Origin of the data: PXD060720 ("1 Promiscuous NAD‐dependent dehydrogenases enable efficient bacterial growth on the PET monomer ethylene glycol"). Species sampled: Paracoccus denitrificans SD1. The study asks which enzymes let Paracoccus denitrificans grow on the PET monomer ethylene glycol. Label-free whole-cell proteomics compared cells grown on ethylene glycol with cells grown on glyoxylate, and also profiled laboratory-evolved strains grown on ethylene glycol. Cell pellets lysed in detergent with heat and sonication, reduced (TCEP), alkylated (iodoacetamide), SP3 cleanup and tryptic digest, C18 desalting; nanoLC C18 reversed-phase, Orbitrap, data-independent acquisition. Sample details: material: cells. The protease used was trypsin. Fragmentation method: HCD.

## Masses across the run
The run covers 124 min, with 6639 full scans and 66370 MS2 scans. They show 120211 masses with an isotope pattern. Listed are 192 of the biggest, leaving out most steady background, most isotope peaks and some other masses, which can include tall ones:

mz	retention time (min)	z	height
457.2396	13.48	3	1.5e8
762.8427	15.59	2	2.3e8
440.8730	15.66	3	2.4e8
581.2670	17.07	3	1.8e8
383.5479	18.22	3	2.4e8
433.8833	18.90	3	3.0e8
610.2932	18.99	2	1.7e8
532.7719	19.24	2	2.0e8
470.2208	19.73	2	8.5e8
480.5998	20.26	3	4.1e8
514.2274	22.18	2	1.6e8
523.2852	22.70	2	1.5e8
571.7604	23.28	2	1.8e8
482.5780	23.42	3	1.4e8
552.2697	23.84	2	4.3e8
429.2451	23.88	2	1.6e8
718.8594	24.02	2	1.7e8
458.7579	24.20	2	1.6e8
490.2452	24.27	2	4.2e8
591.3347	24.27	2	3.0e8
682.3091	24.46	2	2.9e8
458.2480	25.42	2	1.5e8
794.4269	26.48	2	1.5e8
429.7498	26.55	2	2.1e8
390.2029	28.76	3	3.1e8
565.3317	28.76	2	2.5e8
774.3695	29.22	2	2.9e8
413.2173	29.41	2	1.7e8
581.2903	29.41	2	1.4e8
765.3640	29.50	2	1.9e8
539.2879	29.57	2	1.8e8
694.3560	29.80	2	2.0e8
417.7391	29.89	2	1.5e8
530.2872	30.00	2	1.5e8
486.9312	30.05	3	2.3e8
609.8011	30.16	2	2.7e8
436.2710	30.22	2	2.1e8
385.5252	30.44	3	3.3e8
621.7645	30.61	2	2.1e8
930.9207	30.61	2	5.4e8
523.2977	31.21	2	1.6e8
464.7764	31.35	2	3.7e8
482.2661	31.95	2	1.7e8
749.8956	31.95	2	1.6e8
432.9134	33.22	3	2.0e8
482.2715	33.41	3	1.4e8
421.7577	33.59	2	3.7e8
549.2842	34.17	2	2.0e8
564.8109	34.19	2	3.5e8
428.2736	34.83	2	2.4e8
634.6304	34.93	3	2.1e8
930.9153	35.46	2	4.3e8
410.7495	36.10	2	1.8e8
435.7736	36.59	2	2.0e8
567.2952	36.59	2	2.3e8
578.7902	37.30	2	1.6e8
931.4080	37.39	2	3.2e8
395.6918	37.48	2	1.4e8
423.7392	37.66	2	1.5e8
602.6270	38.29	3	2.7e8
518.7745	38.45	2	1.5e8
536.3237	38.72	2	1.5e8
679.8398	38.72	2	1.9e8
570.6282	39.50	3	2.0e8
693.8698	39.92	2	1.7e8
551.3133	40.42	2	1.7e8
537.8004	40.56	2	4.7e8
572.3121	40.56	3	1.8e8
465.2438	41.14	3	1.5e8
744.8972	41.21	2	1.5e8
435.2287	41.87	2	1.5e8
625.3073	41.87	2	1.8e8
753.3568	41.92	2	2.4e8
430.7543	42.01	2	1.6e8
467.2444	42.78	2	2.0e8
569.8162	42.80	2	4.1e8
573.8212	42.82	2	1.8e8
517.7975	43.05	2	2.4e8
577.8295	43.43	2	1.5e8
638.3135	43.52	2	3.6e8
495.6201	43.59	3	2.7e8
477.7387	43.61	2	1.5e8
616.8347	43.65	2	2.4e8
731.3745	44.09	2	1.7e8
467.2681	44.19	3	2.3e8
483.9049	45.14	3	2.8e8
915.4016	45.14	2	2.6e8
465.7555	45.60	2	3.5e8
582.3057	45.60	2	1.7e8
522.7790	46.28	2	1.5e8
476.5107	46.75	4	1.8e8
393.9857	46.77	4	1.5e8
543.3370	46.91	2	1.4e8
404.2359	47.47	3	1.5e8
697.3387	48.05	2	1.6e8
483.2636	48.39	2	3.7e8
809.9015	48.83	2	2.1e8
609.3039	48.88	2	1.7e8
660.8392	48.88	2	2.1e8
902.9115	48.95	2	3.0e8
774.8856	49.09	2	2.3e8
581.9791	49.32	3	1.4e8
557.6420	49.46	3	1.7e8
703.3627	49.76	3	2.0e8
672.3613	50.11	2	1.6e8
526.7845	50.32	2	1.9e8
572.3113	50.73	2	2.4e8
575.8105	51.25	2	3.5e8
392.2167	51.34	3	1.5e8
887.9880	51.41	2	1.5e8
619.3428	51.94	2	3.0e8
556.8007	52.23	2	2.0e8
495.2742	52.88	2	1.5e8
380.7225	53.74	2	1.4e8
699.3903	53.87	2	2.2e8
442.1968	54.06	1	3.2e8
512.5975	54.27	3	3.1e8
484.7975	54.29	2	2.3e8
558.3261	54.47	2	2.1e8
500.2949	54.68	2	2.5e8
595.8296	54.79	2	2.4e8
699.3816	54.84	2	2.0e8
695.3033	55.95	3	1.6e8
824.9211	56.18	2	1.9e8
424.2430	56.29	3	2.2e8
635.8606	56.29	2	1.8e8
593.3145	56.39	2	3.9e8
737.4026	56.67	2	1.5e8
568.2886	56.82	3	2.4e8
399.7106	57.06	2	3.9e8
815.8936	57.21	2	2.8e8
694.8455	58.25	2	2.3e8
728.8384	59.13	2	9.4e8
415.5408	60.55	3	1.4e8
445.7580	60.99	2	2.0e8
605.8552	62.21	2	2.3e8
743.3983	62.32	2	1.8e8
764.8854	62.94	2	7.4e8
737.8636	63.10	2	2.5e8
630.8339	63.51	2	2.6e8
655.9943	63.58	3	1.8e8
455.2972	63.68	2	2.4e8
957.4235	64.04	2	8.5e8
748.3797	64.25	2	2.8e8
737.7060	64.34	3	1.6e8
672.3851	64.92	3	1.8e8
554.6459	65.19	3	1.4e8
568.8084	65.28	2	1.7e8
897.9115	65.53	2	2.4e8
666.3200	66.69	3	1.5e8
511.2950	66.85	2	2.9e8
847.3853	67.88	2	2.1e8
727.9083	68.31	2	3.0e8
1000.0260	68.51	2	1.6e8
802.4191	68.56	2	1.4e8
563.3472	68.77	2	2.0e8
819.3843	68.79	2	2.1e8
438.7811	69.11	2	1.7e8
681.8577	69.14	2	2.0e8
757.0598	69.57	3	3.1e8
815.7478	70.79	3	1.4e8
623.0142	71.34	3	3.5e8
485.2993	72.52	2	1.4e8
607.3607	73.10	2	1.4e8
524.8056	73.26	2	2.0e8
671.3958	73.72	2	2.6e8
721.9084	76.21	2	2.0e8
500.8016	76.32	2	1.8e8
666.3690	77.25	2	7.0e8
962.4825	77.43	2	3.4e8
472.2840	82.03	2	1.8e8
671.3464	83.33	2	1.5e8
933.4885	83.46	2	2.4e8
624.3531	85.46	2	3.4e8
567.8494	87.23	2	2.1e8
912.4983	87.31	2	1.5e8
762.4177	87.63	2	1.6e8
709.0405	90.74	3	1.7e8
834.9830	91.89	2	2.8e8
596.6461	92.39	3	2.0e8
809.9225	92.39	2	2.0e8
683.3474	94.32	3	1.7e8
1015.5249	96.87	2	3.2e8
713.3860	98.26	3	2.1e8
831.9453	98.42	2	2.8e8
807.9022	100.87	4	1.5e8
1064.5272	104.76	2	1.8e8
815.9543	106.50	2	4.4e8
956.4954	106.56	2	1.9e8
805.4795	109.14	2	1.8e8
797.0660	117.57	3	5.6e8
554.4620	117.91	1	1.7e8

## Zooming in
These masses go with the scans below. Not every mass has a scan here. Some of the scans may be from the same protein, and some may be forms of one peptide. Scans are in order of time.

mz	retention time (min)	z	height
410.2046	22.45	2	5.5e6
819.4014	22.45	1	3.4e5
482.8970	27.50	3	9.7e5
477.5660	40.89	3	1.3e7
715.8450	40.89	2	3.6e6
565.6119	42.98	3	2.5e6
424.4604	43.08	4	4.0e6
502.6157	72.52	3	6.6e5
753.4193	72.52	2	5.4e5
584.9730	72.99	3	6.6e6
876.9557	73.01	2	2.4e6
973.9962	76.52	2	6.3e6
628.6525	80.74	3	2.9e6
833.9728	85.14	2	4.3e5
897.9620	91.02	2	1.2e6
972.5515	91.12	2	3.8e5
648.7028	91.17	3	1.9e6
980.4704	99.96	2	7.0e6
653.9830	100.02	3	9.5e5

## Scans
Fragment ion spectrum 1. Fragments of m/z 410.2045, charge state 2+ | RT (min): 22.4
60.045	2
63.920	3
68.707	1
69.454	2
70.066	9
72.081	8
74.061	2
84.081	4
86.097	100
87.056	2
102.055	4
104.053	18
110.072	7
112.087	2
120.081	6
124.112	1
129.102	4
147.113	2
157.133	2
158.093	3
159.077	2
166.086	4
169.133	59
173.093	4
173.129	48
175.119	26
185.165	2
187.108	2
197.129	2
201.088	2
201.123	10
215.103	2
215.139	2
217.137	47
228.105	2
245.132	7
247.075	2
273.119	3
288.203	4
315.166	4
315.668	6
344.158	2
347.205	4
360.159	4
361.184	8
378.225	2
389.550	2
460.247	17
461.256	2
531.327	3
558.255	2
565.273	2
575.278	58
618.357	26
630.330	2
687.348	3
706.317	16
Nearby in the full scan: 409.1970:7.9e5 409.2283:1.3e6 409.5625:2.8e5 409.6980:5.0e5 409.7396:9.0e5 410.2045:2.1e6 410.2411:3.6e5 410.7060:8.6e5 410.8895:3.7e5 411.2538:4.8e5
Candidates:
* LMDVADR, 99%
From: Acetyl-coenzyme A carboxylase carboxyl transferase subunit alpha (accA, A1B4I6)
Fragment assignments: 175.12: y1 +R; 361.18: y3 +AD; 460.25: y4 +V; 575.28: y5 +D; 706.32: y6 +M; 245.13: b2 +LM; 360.16: b3 +D; 158.09: y1-NH3; 273.12: y2-NH3; 344.16: y3-NH3; 558.26: y5-NH3; 217.14: a2; 187.11: internal-DV-CO; 215.10: internal-DV; 247.08: internal-MD; 72.08: imm V; 86.10: imm L/I; 104.05: imm M; 112.09: imm R-NH3

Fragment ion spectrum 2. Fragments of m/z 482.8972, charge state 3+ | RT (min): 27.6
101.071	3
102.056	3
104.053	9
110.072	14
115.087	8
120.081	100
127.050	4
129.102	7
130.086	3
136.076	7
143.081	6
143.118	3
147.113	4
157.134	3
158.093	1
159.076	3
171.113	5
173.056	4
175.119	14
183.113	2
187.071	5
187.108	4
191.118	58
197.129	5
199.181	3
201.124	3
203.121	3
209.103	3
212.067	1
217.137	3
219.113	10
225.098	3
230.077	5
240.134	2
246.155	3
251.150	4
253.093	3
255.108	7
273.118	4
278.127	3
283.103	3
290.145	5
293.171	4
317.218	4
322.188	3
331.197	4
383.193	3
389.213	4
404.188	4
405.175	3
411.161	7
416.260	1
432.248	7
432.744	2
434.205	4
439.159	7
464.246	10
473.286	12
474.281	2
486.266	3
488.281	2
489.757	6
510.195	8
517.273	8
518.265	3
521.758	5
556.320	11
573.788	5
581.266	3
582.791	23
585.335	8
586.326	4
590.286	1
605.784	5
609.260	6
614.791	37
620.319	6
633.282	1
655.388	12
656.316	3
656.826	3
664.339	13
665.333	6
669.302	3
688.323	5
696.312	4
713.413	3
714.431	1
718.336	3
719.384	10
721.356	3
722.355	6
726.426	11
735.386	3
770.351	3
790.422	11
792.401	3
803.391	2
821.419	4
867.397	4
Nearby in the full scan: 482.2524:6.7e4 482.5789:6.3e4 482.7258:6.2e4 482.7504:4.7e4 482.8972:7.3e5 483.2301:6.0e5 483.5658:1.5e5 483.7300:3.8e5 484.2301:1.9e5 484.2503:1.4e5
Candidates:
* AFGEDHAVM(+15.99)GGLAR, 99%
From: Acetyl-coenzyme A carboxylase carboxyl transferase subunit alpha (accA, A1B4I6)
Fragment assignments: 175.12: y1 +R; 246.16: y2 +A; 416.26: y4 +GL; 473.29: y5 +G; 620.32: y6 +M(+15.99); 719.38: y7 +V; 790.42: y8 +A; 464.25: y9²⁺ +H; 521.76: y10²⁺ +D; 614.79: y12²⁺ +GE; 688.32: y13²⁺ +F; 219.11: b2 +AF; 405.18: b4 +GE; 158.09: y1-NH3; 556.32: y6-CH4SO; 655.39: y7-CH4SO; 726.43: y8-CH4SO; 432.25: y9-CH4SO²⁺; 489.76: y10-CH4SO²⁺; 582.79: y12-CH4SO²⁺; 605.78: y12-H2O²⁺; 191.12: a2; 143.12: internal-AV-CO; 159.08: internal-GE-CO; 171.11: internal-AV; 187.07: internal-GE; 209.10: internal-HA; 225.10: internal-DH-CO; 253.09: internal-DH; 439.16: internal-GEDH; 102.06: imm E; 104.05: imm M; 110.07: imm H; 120.08: imm F
Probable second peptide in the scan: GDGAFLNDR (2+), giving 173.06: b2; 230.08: b3; 290.15: y2; 404.19: y3; 517.27: y4; 664.34: y5; 792.40: y7

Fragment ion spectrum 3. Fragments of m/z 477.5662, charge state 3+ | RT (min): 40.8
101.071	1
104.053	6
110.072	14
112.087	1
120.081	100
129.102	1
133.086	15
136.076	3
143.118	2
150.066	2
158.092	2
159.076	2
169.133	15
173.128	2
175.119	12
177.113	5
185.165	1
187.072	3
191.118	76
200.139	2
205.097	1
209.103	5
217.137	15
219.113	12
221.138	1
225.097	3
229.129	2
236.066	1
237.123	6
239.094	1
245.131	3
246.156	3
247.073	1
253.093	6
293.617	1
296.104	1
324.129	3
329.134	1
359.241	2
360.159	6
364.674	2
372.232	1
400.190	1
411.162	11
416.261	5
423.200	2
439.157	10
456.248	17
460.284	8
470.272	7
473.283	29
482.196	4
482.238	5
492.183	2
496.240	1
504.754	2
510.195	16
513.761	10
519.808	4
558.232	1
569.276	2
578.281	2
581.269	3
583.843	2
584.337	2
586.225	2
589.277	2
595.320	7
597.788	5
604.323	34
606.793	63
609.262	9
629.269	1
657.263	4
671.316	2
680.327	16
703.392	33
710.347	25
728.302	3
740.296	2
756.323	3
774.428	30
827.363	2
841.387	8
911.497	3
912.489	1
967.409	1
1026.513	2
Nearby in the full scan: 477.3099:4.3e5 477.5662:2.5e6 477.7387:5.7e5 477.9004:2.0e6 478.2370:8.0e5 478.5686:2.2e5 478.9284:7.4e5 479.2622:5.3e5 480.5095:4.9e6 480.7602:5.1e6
Relative to scan 2, this peptide measures about 15.99 Da lighter. Shared peaks include scan 2's b2, y1, y2, y4 and y5. Moved by the same mass, divided by the ion's charge: that scan's y6 to 604.32, y7 to 703.39, y8 to 774.43, y9²⁺ to 456.25, y10²⁺ to 513.76.
Candidates:
* AFGEDHAVMGGLAR, 99%
From: Acetyl-coenzyme A carboxylase carboxyl transferase subunit alpha (accA, A1B4I6)
Fragment assignments: 175.12: y1 +R; 246.16: y2 +A; 359.24: y3 +L; 416.26: y4 +G; 473.28: y5 +G; 604.32: y6 +M; 703.39: y7 +V; 774.43: y8 +A; 456.25: y9²⁺ +H; 1026.51: y10 +D; 513.76: y10²⁺; 578.28: y11²⁺ +E; 606.79: y12²⁺ +G; 680.33: y13²⁺ +F; 219.11: b2 +AF; 657.26: b6; 329.13: b6²⁺; 728.30: b7 +A; 827.36: b8 +V; 158.09: y1-NH3; 229.13: y2-NH3; 504.75: y10-H2O²⁺; 569.28: y11-H2O²⁺; 597.79: y12-H2O²⁺; 671.32: y13-H2O²⁺; 191.12: a2; 629.27: a6; 159.08: internal-GE-CO; 187.07: internal-GE; 205.10: internal-FG; 209.10: internal-HA; 225.10: internal-DH-CO; 253.09: internal-DH; 324.13: internal-DHA; 423.20: internal-DHAV; 439.16: internal-GEDH; 104.05: imm M; 110.07: imm H; 112.09: imm R-NH3; 120.08: imm F

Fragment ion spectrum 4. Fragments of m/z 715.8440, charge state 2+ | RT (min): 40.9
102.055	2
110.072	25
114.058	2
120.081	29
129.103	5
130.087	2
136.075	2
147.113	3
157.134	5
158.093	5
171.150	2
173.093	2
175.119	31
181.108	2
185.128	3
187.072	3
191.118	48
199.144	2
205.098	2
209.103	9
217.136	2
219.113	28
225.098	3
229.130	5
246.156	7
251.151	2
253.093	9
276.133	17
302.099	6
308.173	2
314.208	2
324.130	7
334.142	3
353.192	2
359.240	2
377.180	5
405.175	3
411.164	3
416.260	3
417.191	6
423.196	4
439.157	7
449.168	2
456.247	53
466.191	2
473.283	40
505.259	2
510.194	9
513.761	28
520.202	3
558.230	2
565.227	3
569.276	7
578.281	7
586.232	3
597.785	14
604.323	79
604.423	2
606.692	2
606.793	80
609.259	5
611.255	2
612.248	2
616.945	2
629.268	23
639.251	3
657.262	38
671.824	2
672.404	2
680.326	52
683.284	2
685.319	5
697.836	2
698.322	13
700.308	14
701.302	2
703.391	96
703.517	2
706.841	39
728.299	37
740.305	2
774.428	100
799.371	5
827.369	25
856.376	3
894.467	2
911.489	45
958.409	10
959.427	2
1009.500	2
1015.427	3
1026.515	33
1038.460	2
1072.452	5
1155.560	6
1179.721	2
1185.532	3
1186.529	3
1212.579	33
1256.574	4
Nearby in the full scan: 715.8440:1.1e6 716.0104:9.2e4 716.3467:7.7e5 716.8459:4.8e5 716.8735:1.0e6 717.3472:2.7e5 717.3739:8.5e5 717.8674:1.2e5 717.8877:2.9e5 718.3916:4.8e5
The same neutral mass as scan 3, in a different charge state and at about the same time. Recurring here: scan 3's y7, y8, y9²⁺, y10, y10²⁺, y11²⁺, y12²⁺ and y13²⁺.
Candidates:
* AFGEDHAVMGGLAR, 99%
From: Acetyl-coenzyme A carboxylase carboxyl transferase subunit alpha (accA, A1B4I6)
Fragment assignments: 175.12: y1 +R; 246.16: y2 +A; 359.24: y3 +L; 416.26: y4 +G; 473.28: y5 +G; 604.32: y6 +M; 703.39: y7 +V; 774.43: y8 +A; 911.49: y9 +H; 456.25: y9²⁺; 1026.52: y10 +D; 513.76: y10²⁺; 1155.56: y11 +E; 578.28: y11²⁺; 1212.58: y12 +G; 606.79: y12²⁺; 680.33: y13²⁺ +F; 219.11: b2 +AF; 276.13: b3 +G; 405.18: b4 +E; 520.20: b5 +D; 657.26: b6 +H; 728.30: b7 +A; 827.37: b8 +V; 958.41: b9 +M; 1015.43: b10 +G; 1072.45: b11 +G; 1185.53: b12 +L; 1256.57: b13 +A; 158.09: y1-NH3; 229.13: y2-NH3; 894.47: y9-NH3; 569.28: y11-H2O²⁺; 597.79: y12-H2O²⁺; 639.25: b6-H2O; 191.12: a2; 377.18: a4; 629.27: a6; 700.31: a7; 799.37: a8; 706.84: prec-H2O²⁺; 157.13: internal-LA-CO; 181.11: internal-HA-CO; 185.13: internal-LA; 187.07: internal-GE; 205.10: internal-FG; 209.10: internal-HA; 225.10: internal-DH-CO; 253.09: internal-DH; 302.10: internal-GED; 308.17: internal-HAV; 324.13: internal-DHA; 334.14: internal-FGE; 423.20: internal-DHAV; 439.16: internal-GEDH; 449.17: internal-FGED; 102.06: imm E; 110.07: imm H; 120.08: imm F; 1186.53: b12 isotope

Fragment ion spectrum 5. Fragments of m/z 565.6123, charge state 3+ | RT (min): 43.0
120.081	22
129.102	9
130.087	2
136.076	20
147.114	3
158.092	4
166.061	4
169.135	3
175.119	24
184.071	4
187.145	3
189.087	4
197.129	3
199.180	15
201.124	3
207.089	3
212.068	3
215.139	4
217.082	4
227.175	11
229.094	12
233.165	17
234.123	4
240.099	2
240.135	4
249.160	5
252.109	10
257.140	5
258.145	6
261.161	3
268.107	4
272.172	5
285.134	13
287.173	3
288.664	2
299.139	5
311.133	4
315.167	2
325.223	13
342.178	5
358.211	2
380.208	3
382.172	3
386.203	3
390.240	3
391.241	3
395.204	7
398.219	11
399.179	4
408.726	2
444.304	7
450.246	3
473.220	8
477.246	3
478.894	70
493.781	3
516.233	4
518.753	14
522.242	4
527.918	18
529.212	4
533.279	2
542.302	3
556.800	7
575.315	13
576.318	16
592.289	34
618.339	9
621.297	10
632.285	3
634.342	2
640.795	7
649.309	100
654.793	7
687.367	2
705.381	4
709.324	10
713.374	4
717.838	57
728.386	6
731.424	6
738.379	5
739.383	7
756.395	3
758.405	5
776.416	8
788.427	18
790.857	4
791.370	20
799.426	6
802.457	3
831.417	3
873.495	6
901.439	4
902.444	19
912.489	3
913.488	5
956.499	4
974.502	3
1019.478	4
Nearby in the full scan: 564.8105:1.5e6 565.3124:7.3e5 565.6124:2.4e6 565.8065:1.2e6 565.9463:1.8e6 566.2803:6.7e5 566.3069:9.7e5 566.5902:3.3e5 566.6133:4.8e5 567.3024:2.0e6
Candidates:
* IFHNFGMARPEGYR, 99%
From: Acetyl-coenzyme A carboxylase carboxyl transferase subunit alpha (accA, A1B4I6)
Fragment assignments: 175.12: y1 +R; 395.20: y3 +GY; 621.30: y5 +PE; 518.75: y9²⁺; 592.29: y10²⁺ +F; 649.31: y11²⁺ +N; 717.84: y12²⁺ +H; 478.89: y12³⁺; 791.37: y13²⁺ +F; 527.92: y13³⁺; 261.16: b2 +IF; 398.22: b3 +H; 158.09: y1-NH3; 831.42: y7-NH3; 1019.48: y9-NH3; 640.80: y11-NH3²⁺; 709.32: y12-NH3²⁺; 380.21: b3-H2O; 233.17: a2; 252.11: internal-HN; 257.14: internal-FH-CO; 285.13: internal-FH; 399.18: internal-FHN; 120.08: imm F; 136.08: imm Y
Probable second peptide in the scan: LLYYPTTTR (2+), giving 227.18: b2; 390.24: b3; 575.32: y5; 738.38: y6; 901.44: y7

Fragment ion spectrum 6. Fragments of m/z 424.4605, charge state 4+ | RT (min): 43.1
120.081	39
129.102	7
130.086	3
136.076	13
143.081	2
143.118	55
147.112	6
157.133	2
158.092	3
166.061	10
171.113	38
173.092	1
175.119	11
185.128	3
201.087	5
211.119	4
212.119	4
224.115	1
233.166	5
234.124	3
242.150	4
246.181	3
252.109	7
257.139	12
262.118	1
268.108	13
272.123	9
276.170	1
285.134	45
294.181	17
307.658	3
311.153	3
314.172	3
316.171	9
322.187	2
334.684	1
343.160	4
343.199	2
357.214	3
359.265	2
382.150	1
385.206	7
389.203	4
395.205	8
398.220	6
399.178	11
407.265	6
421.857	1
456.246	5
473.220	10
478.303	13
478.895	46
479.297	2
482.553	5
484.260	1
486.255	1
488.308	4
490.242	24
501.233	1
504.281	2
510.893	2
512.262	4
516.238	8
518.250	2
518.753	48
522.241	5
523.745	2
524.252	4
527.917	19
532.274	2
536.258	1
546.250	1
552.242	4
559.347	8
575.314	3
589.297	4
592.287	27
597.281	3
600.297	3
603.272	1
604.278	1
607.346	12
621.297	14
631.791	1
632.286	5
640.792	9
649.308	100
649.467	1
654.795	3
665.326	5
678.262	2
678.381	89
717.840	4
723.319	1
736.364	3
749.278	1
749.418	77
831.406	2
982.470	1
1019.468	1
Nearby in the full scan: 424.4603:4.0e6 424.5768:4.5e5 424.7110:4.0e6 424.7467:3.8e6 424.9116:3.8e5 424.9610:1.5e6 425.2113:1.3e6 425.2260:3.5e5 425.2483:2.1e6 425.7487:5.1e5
Same neutral mass as scan 5, in a different charge state and at about the same time. Shared peaks include that scan's y3, y5, y9²⁺, y10²⁺, y11²⁺, y12²⁺, y12³⁺ and y13³⁺.
Candidates:
* IFHNFGMARPEGYR, 99%
From: Acetyl-coenzyme A carboxylase carboxyl transferase subunit alpha (accA, A1B4I6)
Fragment assignments: 175.12: y1 +R; 395.21: y3 +GY; 524.25: y4 +E; 621.30: y5 +P; 311.15: y5²⁺; 389.20: y6²⁺ +R; 490.24: y8²⁺ +MA; 518.75: y9²⁺ +G; 592.29: y10²⁺ +F; 649.31: y11²⁺ +N; 717.84: y12²⁺ +H; 478.90: y12³⁺; 527.92: y13³⁺ +F; 398.22: b3 +IFH; 512.26: b4 +N; 158.09: y1-NH3; 604.28: y5-NH3; 831.41: y7-NH3; 1019.47: y9-NH3; 640.79: y11-NH3²⁺; 233.17: a2; 399.18: internal-FHN; 120.08: imm F; 136.08: imm Y
Probable second peptide in the scan: VAAEALFK (2+), giving 147.11: y1; 171.11: b2; 242.15: b3; 294.18: y2; 407.27: y3; 478.30: y4; 607.35: y5; 678.38: y6; 749.42: y7

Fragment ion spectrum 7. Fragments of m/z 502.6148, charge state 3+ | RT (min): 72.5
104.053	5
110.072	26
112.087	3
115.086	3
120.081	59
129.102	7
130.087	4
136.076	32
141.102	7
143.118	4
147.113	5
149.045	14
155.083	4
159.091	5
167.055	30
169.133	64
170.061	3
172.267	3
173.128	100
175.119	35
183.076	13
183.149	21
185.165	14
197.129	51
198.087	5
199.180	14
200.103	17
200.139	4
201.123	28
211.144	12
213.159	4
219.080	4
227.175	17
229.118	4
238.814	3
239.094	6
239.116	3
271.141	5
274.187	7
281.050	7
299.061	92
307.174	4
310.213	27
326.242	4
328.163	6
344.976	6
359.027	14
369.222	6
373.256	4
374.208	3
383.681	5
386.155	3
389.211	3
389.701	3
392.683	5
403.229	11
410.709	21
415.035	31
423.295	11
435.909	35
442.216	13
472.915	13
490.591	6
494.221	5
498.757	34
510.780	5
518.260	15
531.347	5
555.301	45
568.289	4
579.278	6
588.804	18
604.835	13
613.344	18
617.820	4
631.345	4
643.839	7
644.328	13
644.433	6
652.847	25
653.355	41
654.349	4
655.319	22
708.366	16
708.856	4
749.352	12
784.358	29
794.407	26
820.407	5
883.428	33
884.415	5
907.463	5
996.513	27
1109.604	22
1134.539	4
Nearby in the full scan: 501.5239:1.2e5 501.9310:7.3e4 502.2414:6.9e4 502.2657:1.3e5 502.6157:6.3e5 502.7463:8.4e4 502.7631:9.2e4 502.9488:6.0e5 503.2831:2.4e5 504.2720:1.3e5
Candidates:
* SLPVLLVEHDIDR, 99%
From: Amino acid/amide ABC transporter ATP-binding protein 2, HAAT family / amino acid/amide ABC transporter membrane protein 2, HAAT family / amino acid/amide ABC transporter ATP-binding protein 1, HAAT... (Pden_3576, A1B800)
Fragment assignments: 175.12: y1 +R; 403.23: y3 +ID; 518.26: y4 +D; 655.32: y5 +H; 328.16: y5²⁺; 784.36: y6 +E; 392.68: y6²⁺; 883.43: y7 +V; 442.22: y7²⁺; 996.51: y8 +L; 498.76: y8²⁺; 1109.60: y9 +L; 555.30: y9²⁺; 604.84: y10²⁺ +V; 653.36: y11²⁺ +P; 435.91: y11³⁺; 201.12: b2 +SL; 383.68: y6-H2O²⁺; 173.13: a2; 310.21: internal-LPV; 326.24: internal-VLL; 423.30: internal-LPVL; 110.07: imm H; 112.09: imm R-NH3

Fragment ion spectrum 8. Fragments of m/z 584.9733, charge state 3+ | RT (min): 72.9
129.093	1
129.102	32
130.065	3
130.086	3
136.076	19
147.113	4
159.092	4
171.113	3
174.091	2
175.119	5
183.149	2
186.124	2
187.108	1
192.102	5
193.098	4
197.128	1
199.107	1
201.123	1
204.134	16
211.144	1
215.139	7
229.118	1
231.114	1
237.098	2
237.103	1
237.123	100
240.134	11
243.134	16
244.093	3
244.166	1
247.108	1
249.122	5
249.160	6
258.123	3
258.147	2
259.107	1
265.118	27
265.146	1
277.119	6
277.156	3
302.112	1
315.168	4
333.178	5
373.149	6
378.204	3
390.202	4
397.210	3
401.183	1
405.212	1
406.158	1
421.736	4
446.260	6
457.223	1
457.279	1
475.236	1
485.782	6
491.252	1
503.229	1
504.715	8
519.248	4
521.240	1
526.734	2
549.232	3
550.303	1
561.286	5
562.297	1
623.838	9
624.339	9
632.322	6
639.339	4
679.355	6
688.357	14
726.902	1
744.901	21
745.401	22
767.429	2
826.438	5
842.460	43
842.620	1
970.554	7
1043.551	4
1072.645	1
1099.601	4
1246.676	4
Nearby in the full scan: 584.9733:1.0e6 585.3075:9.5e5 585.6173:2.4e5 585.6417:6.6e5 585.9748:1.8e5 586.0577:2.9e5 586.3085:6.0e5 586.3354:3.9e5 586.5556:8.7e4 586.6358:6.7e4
Candidates:
* TYLEFEKPLADLEGK, 99%
From: Acetyl-coenzyme A carboxylase carboxyl transferase subunit alpha (accA, A1B4I6)
Fragment assignments: 147.11: y1 +K; 204.13: y2 +G; 333.18: y3 +E; 446.26: y4 +L; 561.29: y5 +D; 632.32: y6 +A; 745.40: y7 +L; 842.46: y8 +P; 421.74: y8²⁺; 970.55: y9 +K; 485.78: y9²⁺; 1099.60: y10 +E; 550.30: y10²⁺; 1246.68: y11 +F; 623.84: y11²⁺; 688.36: y12²⁺ +E; 744.90: y13²⁺ +L; 826.44: y14²⁺ +Y; 265.12: b2 +TY; 378.20: b3 +L; 129.10: y1-H2O; 130.09: y1-NH3; 186.12: y2-H2O; 187.11: y2-NH3; 315.17: y3-H2O; 679.36: y12-H2O²⁺; 247.11: b2-H2O; 237.12: a2; 183.15: internal-PL-CO; 201.12: internal-DL-CO; 211.14: internal-PL; 215.14: internal-LE-CO; 229.12: internal-DL; 243.13: internal-LE; 249.12: internal-EF-CO; 249.16: internal-YL-CO; 259.11: internal-EF-H2O; 277.12: internal-EF; 277.16: internal-YL; 390.20: internal-LEF; 397.21: internal-PLAD; 405.21: internal-FEK; 406.16: internal-EFE; 519.25: internal-LEFE; 136.08: imm Y; 624.34: y11²⁺ isotope

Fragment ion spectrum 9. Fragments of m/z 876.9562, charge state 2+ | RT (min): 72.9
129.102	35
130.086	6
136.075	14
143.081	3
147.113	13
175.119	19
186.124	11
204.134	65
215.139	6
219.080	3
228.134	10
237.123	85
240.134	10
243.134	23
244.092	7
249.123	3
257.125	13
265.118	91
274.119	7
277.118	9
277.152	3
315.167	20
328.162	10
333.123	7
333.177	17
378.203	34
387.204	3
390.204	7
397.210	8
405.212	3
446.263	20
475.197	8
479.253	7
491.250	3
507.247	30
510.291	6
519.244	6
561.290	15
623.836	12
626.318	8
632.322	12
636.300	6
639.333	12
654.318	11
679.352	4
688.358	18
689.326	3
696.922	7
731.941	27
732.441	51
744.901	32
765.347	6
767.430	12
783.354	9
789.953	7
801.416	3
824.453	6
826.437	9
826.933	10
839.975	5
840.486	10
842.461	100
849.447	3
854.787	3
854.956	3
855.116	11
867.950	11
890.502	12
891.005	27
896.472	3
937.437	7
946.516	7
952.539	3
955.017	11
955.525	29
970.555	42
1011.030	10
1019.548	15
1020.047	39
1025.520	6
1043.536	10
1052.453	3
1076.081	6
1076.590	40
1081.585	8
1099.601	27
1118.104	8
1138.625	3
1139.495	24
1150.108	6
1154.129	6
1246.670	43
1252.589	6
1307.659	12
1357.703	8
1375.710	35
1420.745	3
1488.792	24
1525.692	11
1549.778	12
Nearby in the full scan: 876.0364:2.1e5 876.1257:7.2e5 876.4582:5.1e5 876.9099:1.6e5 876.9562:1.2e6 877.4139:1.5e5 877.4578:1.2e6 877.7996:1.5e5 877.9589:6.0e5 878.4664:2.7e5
The same neutral mass as scan 8, in a different charge state and at about the same time. Recurring here: scan 8's y8, y9, y10, y11, y11²⁺, y12²⁺, y13²⁺ and y14²⁺.
Candidates:
* TYLEFEKPLADLEGK, 99%
From: Acetyl-coenzyme A carboxylase carboxyl transferase subunit alpha (accA, A1B4I6)
Fragment assignments: 147.11: y1 +K; 204.13: y2 +G; 333.18: y3 +E; 446.26: y4 +L; 561.29: y5 +D; 632.32: y6 +A; 842.46: y8 +PL; 970.56: y9 +K; 1099.60: y10 +E; 1246.67: y11 +F; 623.84: y11²⁺; 1375.71: y12 +E; 688.36: y12²⁺; 1488.79: y13 +L; 744.90: y13²⁺; 826.44: y14²⁺ +Y; 265.12: b2 +TY; 378.20: b3 +L; 507.25: b4 +E; 654.32: b5 +F; 783.35: b6 +E; 1307.66: b11; 1420.75: b12 +L; 1549.78: b13 +E; 129.10: y1-H2O; 130.09: y1-NH3; 186.12: y2-H2O; 315.17: y3-H2O; 824.45: y8-H2O; 952.54: y9-H2O; 1081.59: y10-H2O; 1357.70: y12-H2O; 679.35: y12-H2O²⁺; 636.30: b5-H2O; 765.35: b6-H2O; 237.12: a2; 479.25: a4; 626.32: a5; 867.95: prec-H2O²⁺; 215.14: internal-LE-CO; 243.13: internal-LE; 249.12: internal-EF-CO; 277.12: internal-EF; 277.15: internal-YL; 387.20: internal-FEK-H2O; 390.20: internal-LEF; 397.21: internal-PLAD; 405.21: internal-FEK; 510.29: internal-PLADL; 519.24: internal-LEFE; 639.33: internal-PLADLE; 136.08: imm Y; 826.93: y14²⁺ isotope
Probable second peptide in the scan: AANAM(+15.99)LEETTDAPILIGRPEVIER (3+), giving 143.08: b2; 175.12: y1; 257.13: b3; 328.16: b4; 475.20: b5; 955.53: y8

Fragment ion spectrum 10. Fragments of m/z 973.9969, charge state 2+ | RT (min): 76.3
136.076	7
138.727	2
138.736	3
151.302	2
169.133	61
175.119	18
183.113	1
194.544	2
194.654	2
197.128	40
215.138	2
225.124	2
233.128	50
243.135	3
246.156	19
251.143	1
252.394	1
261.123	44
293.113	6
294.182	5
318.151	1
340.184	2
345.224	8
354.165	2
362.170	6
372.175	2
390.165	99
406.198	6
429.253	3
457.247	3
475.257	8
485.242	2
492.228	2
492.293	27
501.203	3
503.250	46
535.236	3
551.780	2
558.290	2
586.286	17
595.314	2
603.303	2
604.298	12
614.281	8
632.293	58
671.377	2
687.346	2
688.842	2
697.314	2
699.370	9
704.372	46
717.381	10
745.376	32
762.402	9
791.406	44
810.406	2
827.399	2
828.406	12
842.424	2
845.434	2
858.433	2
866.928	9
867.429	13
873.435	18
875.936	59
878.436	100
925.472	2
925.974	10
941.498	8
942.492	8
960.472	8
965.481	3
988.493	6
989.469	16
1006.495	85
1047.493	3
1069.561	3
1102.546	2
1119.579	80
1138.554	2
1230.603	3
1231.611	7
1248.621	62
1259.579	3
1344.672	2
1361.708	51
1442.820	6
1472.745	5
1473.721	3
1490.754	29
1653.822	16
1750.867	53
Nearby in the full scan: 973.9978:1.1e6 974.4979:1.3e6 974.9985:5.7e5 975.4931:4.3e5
Candidates: no reliable match

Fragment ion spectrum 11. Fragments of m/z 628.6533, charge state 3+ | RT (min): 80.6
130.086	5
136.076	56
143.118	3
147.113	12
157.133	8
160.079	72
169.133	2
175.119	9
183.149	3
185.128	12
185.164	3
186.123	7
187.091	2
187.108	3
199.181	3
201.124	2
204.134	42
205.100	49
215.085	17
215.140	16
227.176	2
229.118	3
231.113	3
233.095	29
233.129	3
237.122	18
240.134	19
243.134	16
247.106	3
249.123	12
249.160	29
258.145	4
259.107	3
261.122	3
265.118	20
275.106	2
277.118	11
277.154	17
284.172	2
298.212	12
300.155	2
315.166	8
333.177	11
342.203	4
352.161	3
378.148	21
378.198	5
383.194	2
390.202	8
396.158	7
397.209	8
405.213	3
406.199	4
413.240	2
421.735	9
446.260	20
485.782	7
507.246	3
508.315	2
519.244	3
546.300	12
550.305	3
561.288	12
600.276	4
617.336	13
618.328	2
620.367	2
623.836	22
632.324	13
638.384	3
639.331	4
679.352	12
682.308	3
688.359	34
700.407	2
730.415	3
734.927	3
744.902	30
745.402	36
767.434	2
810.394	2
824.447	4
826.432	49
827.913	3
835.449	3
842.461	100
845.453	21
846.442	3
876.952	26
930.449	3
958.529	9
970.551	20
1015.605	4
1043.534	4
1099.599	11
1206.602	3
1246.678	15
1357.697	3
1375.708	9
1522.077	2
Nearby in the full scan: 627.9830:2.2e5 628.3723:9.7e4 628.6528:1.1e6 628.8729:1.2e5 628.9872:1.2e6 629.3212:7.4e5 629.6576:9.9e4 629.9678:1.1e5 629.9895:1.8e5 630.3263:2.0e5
Relative to scan 8, this peptide measures about 131.04 Da heavier. Shared peaks include scan 8's y9²⁺, y10, y10²⁺, y11, y11²⁺, y12²⁺, y13²⁺ and y14²⁺. Shifted by that mass: that scan's b2 to 396.16 (b3 here).
Candidates:
* MTYLEFEKPLADLEGK, 99%
From: Acetyl-coenzyme A carboxylase carboxyl transferase subunit alpha (accA, A1B4I6)
Fragment assignments: 147.11: y1 +K; 204.13: y2 +G; 333.18: y3 +E; 446.26: y4 +L; 561.29: y5 +D; 632.32: y6 +A; 745.40: y7 +L; 842.46: y8 +P; 421.74: y8²⁺; 970.55: y9 +K; 485.78: y9²⁺; 1099.60: y10 +E; 550.31: y10²⁺; 1246.68: y11 +F; 623.84: y11²⁺; 1375.71: y12 +E; 688.36: y12²⁺; 744.90: y13²⁺ +L; 826.43: y14²⁺ +Y; 876.95: y15²⁺ +T; 233.10: b2 +MT; 396.16: b3 +Y; 130.09: y1-NH3; 186.12: y2-H2O; 187.11: y2-NH3; 315.17: y3-H2O; 824.45: y8-H2O; 1357.70: y12-H2O; 679.35: y12-H2O²⁺; 215.09: b2-H2O; 378.15: b3-H2O; 205.10: a2; 157.13: internal-LA-CO; 185.13: internal-LA; 201.12: internal-DL-CO; 215.14: internal-LE-CO; 229.12: internal-DL; 237.12: internal-TY-CO; 240.13: internal-EK-H2O; 243.13: internal-LE; 247.11: internal-TY-H2O; 249.12: internal-EF-CO; 249.16: internal-YL-CO; 258.15: internal-EK; 259.11: internal-EF-H2O; 265.12: internal-TY; 277.12: internal-EF; 277.15: internal-YL; 300.16: internal-LAD; 390.20: internal-LEF; 397.21: internal-PLAD; 405.21: internal-FEK; 406.20: internal-YLE; 413.24: internal-LADL; 507.25: internal-TYLE; 519.24: internal-LEFE; 639.33: internal-PLADLE; 136.08: imm Y

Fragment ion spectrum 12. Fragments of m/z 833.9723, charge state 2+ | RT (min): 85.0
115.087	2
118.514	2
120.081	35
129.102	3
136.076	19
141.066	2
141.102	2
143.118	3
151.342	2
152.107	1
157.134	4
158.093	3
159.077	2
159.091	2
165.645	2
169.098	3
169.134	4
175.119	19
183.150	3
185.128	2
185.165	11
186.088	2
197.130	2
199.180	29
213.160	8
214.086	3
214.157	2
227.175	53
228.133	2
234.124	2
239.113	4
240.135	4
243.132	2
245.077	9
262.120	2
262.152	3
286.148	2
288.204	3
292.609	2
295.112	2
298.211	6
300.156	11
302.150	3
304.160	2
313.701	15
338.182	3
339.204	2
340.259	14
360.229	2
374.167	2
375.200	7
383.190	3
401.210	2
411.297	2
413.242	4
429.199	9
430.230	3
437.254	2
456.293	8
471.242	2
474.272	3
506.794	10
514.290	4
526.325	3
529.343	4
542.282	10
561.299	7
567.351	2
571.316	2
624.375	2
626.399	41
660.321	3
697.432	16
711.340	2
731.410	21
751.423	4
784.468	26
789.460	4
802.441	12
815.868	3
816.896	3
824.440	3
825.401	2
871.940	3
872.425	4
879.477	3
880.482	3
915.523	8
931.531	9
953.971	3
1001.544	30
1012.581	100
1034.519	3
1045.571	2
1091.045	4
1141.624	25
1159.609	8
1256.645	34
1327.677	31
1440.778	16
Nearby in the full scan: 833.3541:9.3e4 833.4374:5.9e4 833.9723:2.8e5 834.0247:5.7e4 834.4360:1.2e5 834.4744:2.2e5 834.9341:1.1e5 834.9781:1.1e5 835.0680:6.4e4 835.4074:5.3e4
Candidates:
* ILLADEPLAGLSVAER, 99%
From: Amino acid/amide ABC transporter ATP-binding protein 2, HAAT family / amino acid/amide ABC transporter membrane protein 2, HAAT family / amino acid/amide ABC transporter ATP-binding protein 1, HAAT... (Pden_3576, A1B800)
Fragment assignments: 175.12: y1 +R; 304.16: y2 +E; 375.20: y3 +A; 474.27: y4 +V; 561.30: y5 +S; 731.41: y7 +GL; 802.44: y8 +A; 915.52: y9 +L; 1012.58: y10 +P; 506.79: y10²⁺; 1141.62: y11 +E; 571.32: y11²⁺; 1256.65: y12 +D; 1327.68: y13 +A; 1440.78: y14 +L; 227.18: b2 +IL; 340.26: b3 +L; 411.30: b4 +A; 526.33: b5 +D; 158.09: y1-NH3; 286.15: y2-H2O; 199.18: a2; 157.13: internal-LA-CO; 185.13: internal-LA; 245.08: internal-DE; 298.21: internal-LLA; 300.16: internal-LAD; 339.20: internal-PLAG; 413.24: internal-LLAD; 429.20: internal-LADE

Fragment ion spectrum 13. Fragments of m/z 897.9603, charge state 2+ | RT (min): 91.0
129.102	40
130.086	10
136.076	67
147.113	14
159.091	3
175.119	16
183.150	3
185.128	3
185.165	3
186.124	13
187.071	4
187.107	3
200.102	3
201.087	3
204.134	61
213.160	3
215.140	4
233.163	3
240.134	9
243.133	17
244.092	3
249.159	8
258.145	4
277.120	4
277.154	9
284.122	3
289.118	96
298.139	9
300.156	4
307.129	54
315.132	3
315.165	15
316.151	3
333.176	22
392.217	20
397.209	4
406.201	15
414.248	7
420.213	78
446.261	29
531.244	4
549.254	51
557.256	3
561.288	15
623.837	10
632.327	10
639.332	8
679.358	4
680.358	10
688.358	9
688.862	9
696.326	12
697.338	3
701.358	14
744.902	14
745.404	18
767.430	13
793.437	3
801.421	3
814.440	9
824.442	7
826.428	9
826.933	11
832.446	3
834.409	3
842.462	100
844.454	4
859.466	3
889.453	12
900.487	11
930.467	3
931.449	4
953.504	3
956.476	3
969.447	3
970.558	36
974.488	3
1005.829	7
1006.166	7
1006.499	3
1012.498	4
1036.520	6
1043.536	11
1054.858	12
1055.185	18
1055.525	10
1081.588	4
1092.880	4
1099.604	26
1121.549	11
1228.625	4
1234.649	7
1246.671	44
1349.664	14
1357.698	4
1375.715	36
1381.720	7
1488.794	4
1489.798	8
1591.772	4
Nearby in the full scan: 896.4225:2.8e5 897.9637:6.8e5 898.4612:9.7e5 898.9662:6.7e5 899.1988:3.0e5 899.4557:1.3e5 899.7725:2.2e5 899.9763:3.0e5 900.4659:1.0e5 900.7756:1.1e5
Relative to scan 8, this peptide measures about 42.01 Da heavier. The peaks in common include that scan's y8, y9, y10, y11, y11²⁺, y12²⁺, y13²⁺ and y14²⁺. Moved by the same mass: scan 8's b2 to 307.13, b3 to 420.21.
Candidates:
* (+42.01)-TYLEFEKPLADLEGK, 99%
From: Acetyl-coenzyme A carboxylase carboxyl transferase subunit alpha (accA, A1B4I6)
Fragment assignments: 147.11: y1 +K; 204.13: y2 +G; 333.18: y3 +E; 446.26: y4 +L; 561.29: y5 +D; 632.33: y6 +A; 745.40: y7 +L; 842.46: y8 +P; 970.56: y9 +K; 1099.60: y10 +E; 1246.67: y11 +F; 623.84: y11²⁺; 1375.72: y12 +E; 688.36: y12²⁺; 1488.79: y13 +L; 744.90: y13²⁺; 826.43: y14²⁺ +Y; 307.13: b2 +(+42.01)-TY; 420.21: b3 +L; 549.25: b4 +E; 696.33: b5 +F; 1234.65: b10; 1349.66: b11 +D; 1591.77: b13 +LE; 129.10: y1-H2O; 130.09: y1-NH3; 186.12: y2-H2O; 187.11: y2-NH3; 315.17: y3-H2O; 316.15: y3-NH3; 824.44: y8-H2O; 1081.59: y10-H2O; 1357.70: y12-H2O; 679.36: y12-H2O²⁺; 289.12: b2-H2O; 531.24: b4-H2O; 392.22: a3; 889.45: prec-NH3²⁺; 185.13: internal-LA; 187.07: internal-AD; 215.14: internal-LE-CO; 240.13: internal-EK-H2O; 243.13: internal-LE; 249.16: internal-YL-CO; 258.15: internal-EK; 277.12: internal-EF; 277.15: internal-YL; 300.16: internal-LAD; 397.21: internal-PLAD; 639.33: internal-PLADLE; 136.08: imm Y; 688.86: y12²⁺ isotope; 826.93: y14²⁺ isotope

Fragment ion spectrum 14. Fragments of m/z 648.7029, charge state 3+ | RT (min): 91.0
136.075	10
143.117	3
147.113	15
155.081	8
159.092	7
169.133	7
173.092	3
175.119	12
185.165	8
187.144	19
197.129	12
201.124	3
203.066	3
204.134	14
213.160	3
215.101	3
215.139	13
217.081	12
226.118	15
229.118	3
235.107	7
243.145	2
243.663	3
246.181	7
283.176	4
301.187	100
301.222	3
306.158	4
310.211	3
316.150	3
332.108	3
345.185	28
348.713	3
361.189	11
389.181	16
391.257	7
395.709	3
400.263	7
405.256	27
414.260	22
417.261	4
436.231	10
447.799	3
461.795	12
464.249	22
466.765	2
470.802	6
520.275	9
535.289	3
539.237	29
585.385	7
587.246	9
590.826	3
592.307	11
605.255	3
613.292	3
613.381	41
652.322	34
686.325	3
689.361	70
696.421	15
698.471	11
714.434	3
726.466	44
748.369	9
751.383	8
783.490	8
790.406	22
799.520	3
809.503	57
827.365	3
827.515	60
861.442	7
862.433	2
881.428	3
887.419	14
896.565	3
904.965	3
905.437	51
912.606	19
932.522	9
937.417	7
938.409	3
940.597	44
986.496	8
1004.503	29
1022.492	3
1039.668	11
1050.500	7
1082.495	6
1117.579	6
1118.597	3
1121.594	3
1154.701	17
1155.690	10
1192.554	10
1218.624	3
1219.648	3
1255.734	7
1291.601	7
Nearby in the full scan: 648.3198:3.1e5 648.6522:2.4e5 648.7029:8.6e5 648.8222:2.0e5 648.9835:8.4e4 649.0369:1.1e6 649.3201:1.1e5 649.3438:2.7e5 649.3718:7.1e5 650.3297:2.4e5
Candidates:
* FRLPVITLVDTPGAYPGK, 99%
From: Acetyl-coenzyme A carboxylase carboxyl transferase subunit alpha (accA, A1B4I6)
Fragment assignments: 147.11: y1 +K; 204.13: y2 +G; 301.19: y3 +P; 464.25: y4 +Y; 535.29: y5 +A; 592.31: y6 +G; 689.36: y7 +P; 345.19: y7²⁺; 790.41: y8 +T; 395.71: y8²⁺; 905.44: y9 +D; 1004.50: y10 +V; 1117.58: y11 +L; 1218.62: y12 +T; 417.26: b3 +FRL; 613.38: b5 +PV; 726.47: b6 +I; 827.52: b7 +T; 414.26: b7²⁺; 940.60: b8 +L; 470.80: b8²⁺; 1039.67: b9 +V; 1154.70: b10 +D; 1255.73: b11 +T; 283.18: y3-H2O; 887.42: y9-H2O; 986.50: y10-H2O; 809.50: b7-H2O; 405.26: b7-H2O²⁺; 461.80: b8-H2O²⁺; 585.39: a5; 698.47: a6; 799.52: a7; 912.61: a8; 155.08: internal-PG; 169.13: internal-PV-CO; 185.17: internal-VI-CO; 187.14: internal-IT-CO; 197.13: internal-PV; 213.16: internal-VI; 215.10: internal-VD; 215.14: internal-IT; 217.08: internal-DT; 226.12: internal-PGA; 235.11: internal-AY; 310.21: internal-LPV; 316.15: internal-VDT; 389.18: internal-PGAY; 136.08: imm Y

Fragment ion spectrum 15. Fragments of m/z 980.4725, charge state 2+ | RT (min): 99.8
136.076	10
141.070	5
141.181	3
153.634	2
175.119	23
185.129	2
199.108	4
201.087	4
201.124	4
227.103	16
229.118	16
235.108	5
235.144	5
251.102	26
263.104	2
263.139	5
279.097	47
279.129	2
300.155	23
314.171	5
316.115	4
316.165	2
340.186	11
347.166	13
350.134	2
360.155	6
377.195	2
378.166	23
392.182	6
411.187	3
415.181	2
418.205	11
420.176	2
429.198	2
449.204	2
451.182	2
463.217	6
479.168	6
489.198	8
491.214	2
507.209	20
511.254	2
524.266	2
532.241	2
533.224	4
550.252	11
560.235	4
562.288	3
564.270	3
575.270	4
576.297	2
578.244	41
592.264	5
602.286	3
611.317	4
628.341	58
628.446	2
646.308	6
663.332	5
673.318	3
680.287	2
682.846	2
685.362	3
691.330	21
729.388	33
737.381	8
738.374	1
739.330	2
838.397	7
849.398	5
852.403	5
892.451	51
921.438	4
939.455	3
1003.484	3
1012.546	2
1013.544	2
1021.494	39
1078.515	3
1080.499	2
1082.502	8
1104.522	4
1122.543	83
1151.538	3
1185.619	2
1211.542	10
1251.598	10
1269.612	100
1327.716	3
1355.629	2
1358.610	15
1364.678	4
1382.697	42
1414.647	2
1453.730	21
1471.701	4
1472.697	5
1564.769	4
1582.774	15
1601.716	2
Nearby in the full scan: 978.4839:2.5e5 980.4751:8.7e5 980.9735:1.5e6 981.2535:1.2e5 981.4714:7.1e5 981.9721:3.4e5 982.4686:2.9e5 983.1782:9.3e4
Candidates:
* DYVEALFTEYTPLAGDR, 99%
From: Acetyl-coenzyme A carboxylase carboxyl transferase subunit alpha (accA, A1B4I6)
Fragment assignments: 175.12: y1 +R; 347.17: y3 +GD; 418.21: y4 +A; 628.34: y6 +PL; 729.39: y7 +T; 892.45: y8 +Y; 1021.49: y9 +E; 511.25: y9²⁺; 1122.54: y10 +T; 1269.61: y11 +F; 1382.70: y12 +L; 1453.73: y13 +A; 1582.77: y14 +E; 279.10: b2 +DY; 378.17: b3 +V; 507.21: b4 +E; 578.24: b5 +A; 691.33: b6 +L; 838.40: b7 +F; 611.32: y6-NH3; 1003.48: y9-H2O; 1104.52: y10-H2O; 1251.60: y11-H2O; 1364.68: y12-H2O; 682.85: y12-H2O²⁺; 1564.77: y14-H2O; 360.16: b3-H2O; 489.20: b4-H2O; 560.24: b5-H2O; 673.32: b6-H2O; 921.44: b8-H2O; 251.10: a2; 550.25: a5; 663.33: a6; 185.13: internal-AL; 199.11: internal-TP; 201.09: internal-EA; 201.12: internal-VE-CO; 229.12: internal-VE; 235.14: internal-YV-CO; 263.14: internal-YV; 300.16: internal-VEA; 314.17: internal-EAL; 392.18: internal-YVE; 463.22: internal-YVEA; 491.21: internal-EYTP; 136.08: imm Y

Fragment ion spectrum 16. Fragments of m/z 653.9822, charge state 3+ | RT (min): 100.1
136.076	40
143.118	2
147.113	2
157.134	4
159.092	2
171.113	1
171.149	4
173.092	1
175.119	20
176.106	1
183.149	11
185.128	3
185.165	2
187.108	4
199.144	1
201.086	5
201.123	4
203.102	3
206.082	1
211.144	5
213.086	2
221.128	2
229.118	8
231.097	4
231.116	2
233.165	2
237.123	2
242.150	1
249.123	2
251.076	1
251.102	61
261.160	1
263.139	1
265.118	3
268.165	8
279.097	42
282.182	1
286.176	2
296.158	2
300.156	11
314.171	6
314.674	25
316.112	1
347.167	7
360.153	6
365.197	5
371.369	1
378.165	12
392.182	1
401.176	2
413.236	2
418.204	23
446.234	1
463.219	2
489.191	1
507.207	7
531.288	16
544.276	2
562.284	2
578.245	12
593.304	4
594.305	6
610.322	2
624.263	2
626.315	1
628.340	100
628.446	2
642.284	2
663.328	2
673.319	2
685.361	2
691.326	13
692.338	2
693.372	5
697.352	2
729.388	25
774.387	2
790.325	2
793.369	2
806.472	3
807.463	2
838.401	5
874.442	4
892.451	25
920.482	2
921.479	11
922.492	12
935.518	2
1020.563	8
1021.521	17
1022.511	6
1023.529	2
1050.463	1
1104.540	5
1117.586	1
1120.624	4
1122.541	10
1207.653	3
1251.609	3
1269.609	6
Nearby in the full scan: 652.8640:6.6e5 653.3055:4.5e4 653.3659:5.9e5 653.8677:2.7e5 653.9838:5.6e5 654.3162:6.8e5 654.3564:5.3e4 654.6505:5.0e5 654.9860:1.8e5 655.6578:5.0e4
The same neutral mass as scan 15, at another charge and at about the same time. Recurring here: scan 15's y1, y3, y4, y6, y7, y8, y10 and y11.
Candidates:
* DYVEALFTEYTPLAGDR, 99%
From: Acetyl-coenzyme A carboxylase carboxyl transferase subunit alpha (accA, A1B4I6)
Fragment assignments: 175.12: y1 +R; 347.17: y3 +GD; 418.20: y4 +A; 531.29: y5 +L; 628.34: y6 +P; 314.67: y6²⁺; 729.39: y7 +T; 365.20: y7²⁺; 892.45: y8 +Y; 1122.54: y10 +TE; 1269.61: y11 +F; 279.10: b2 +DY; 378.17: b3 +V; 507.21: b4 +E; 578.25: b5 +A; 691.33: b6 +L; 838.40: b7 +F; 401.18: y4-NH3; 874.44: y8-H2O; 1104.54: y10-H2O; 1251.61: y11-H2O; 360.15: b3-H2O; 673.32: b6-H2O; 251.10: a2; 157.13: internal-AL-CO; 173.09: internal-EA-CO; 183.15: internal-PL-CO; 185.13: internal-AL; 201.09: internal-EA; 201.12: internal-VE-CO; 203.10: internal-TE-CO; 211.14: internal-PL; 213.09: internal-TE-H2O; 221.13: internal-FT-CO; 229.12: internal-VE; 231.10: internal-TE; 233.17: internal-LF-CO; 237.12: internal-YT-CO; 242.15: internal-LAG; 249.12: internal-FT; 261.16: internal-LF; 263.14: internal-YV; 265.12: internal-YT; 282.18: internal-PLA; 296.16: internal-EAL-H2O; 300.16: internal-VEA; 314.17: internal-EAL; 392.18: internal-YVE; 413.24: internal-VEAL; 463.22: internal-YVEA; 136.08: imm Y

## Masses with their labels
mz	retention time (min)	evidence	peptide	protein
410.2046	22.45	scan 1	LMDVADR	accA
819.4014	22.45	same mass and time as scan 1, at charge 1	LMDVADR	accA
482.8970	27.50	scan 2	AFGEDHAVM(+15.99)GGLAR	accA
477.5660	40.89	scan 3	AFGEDHAVMGGLAR	accA
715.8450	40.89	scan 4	AFGEDHAVMGGLAR	accA
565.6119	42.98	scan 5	IFHNFGMARPEGYR	accA
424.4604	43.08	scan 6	IFHNFGMARPEGYR	accA
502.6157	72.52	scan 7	SLPVLLVEHDIDR	Amino acid/amide ABC transporter ATP-binding protein 2, HAAT family / amino acid/amide ABC transporter membrane protein 2, HAAT family / amino acid/amide ABC transporter ATP-binding protein 1, HAAT... (A1B800)
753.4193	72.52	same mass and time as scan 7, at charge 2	SLPVLLVEHDIDR	Amino acid/amide ABC transporter ATP-binding protein 2, HAAT family / amino acid/amide ABC transporter membrane protein 2, HAAT family / amino acid/amide ABC transporter ATP-binding protein 1, HAAT... (A1B800)
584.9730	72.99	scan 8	TYLEFEKPLADLEGK	accA
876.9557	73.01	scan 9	TYLEFEKPLADLEGK	accA
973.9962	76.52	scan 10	unlabelled	-
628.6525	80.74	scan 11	MTYLEFEKPLADLEGK	accA
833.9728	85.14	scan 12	ILLADEPLAGLSVAER	Amino acid/amide ABC transporter ATP-binding protein 2, HAAT family / amino acid/amide ABC transporter membrane protein 2, HAAT family / amino acid/amide ABC transporter ATP-binding protein 1, HAAT... (A1B800)
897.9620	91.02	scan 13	(+42.01)-TYLEFEKPLADLEGK	accA
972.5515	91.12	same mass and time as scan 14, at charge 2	FRLPVITLVDTPGAYPGK	accA
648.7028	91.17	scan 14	FRLPVITLVDTPGAYPGK	accA
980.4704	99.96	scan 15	DYVEALFTEYTPLAGDR	accA
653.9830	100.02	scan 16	DYVEALFTEYTPLAGDR	accA

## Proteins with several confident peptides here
- Scans 1, 2, 3, 4, 5, 6, 8, 9, 11, 13, 14, 15 and 16: 7 peptides of Acetyl-coenzyme A carboxylase carboxyl transferase subunit alpha (accA, A1B4I6). These scans cover residues 1-16, 73-103, 124-137 and 142-166 of its 318 residues.
- Scans 7 and 12: 2 peptides of Amino acid/amide ABC transporter ATP-binding protein 2, HAAT family / amino acid/amide ABC transporter membrane protein 2, HAAT family / amino acid/amide ABC transporter ATP-binding protein 1, HAAT... (Pden_3576, A1B800). These scans cover residues 509-524 and 537-549 of its 838 residues.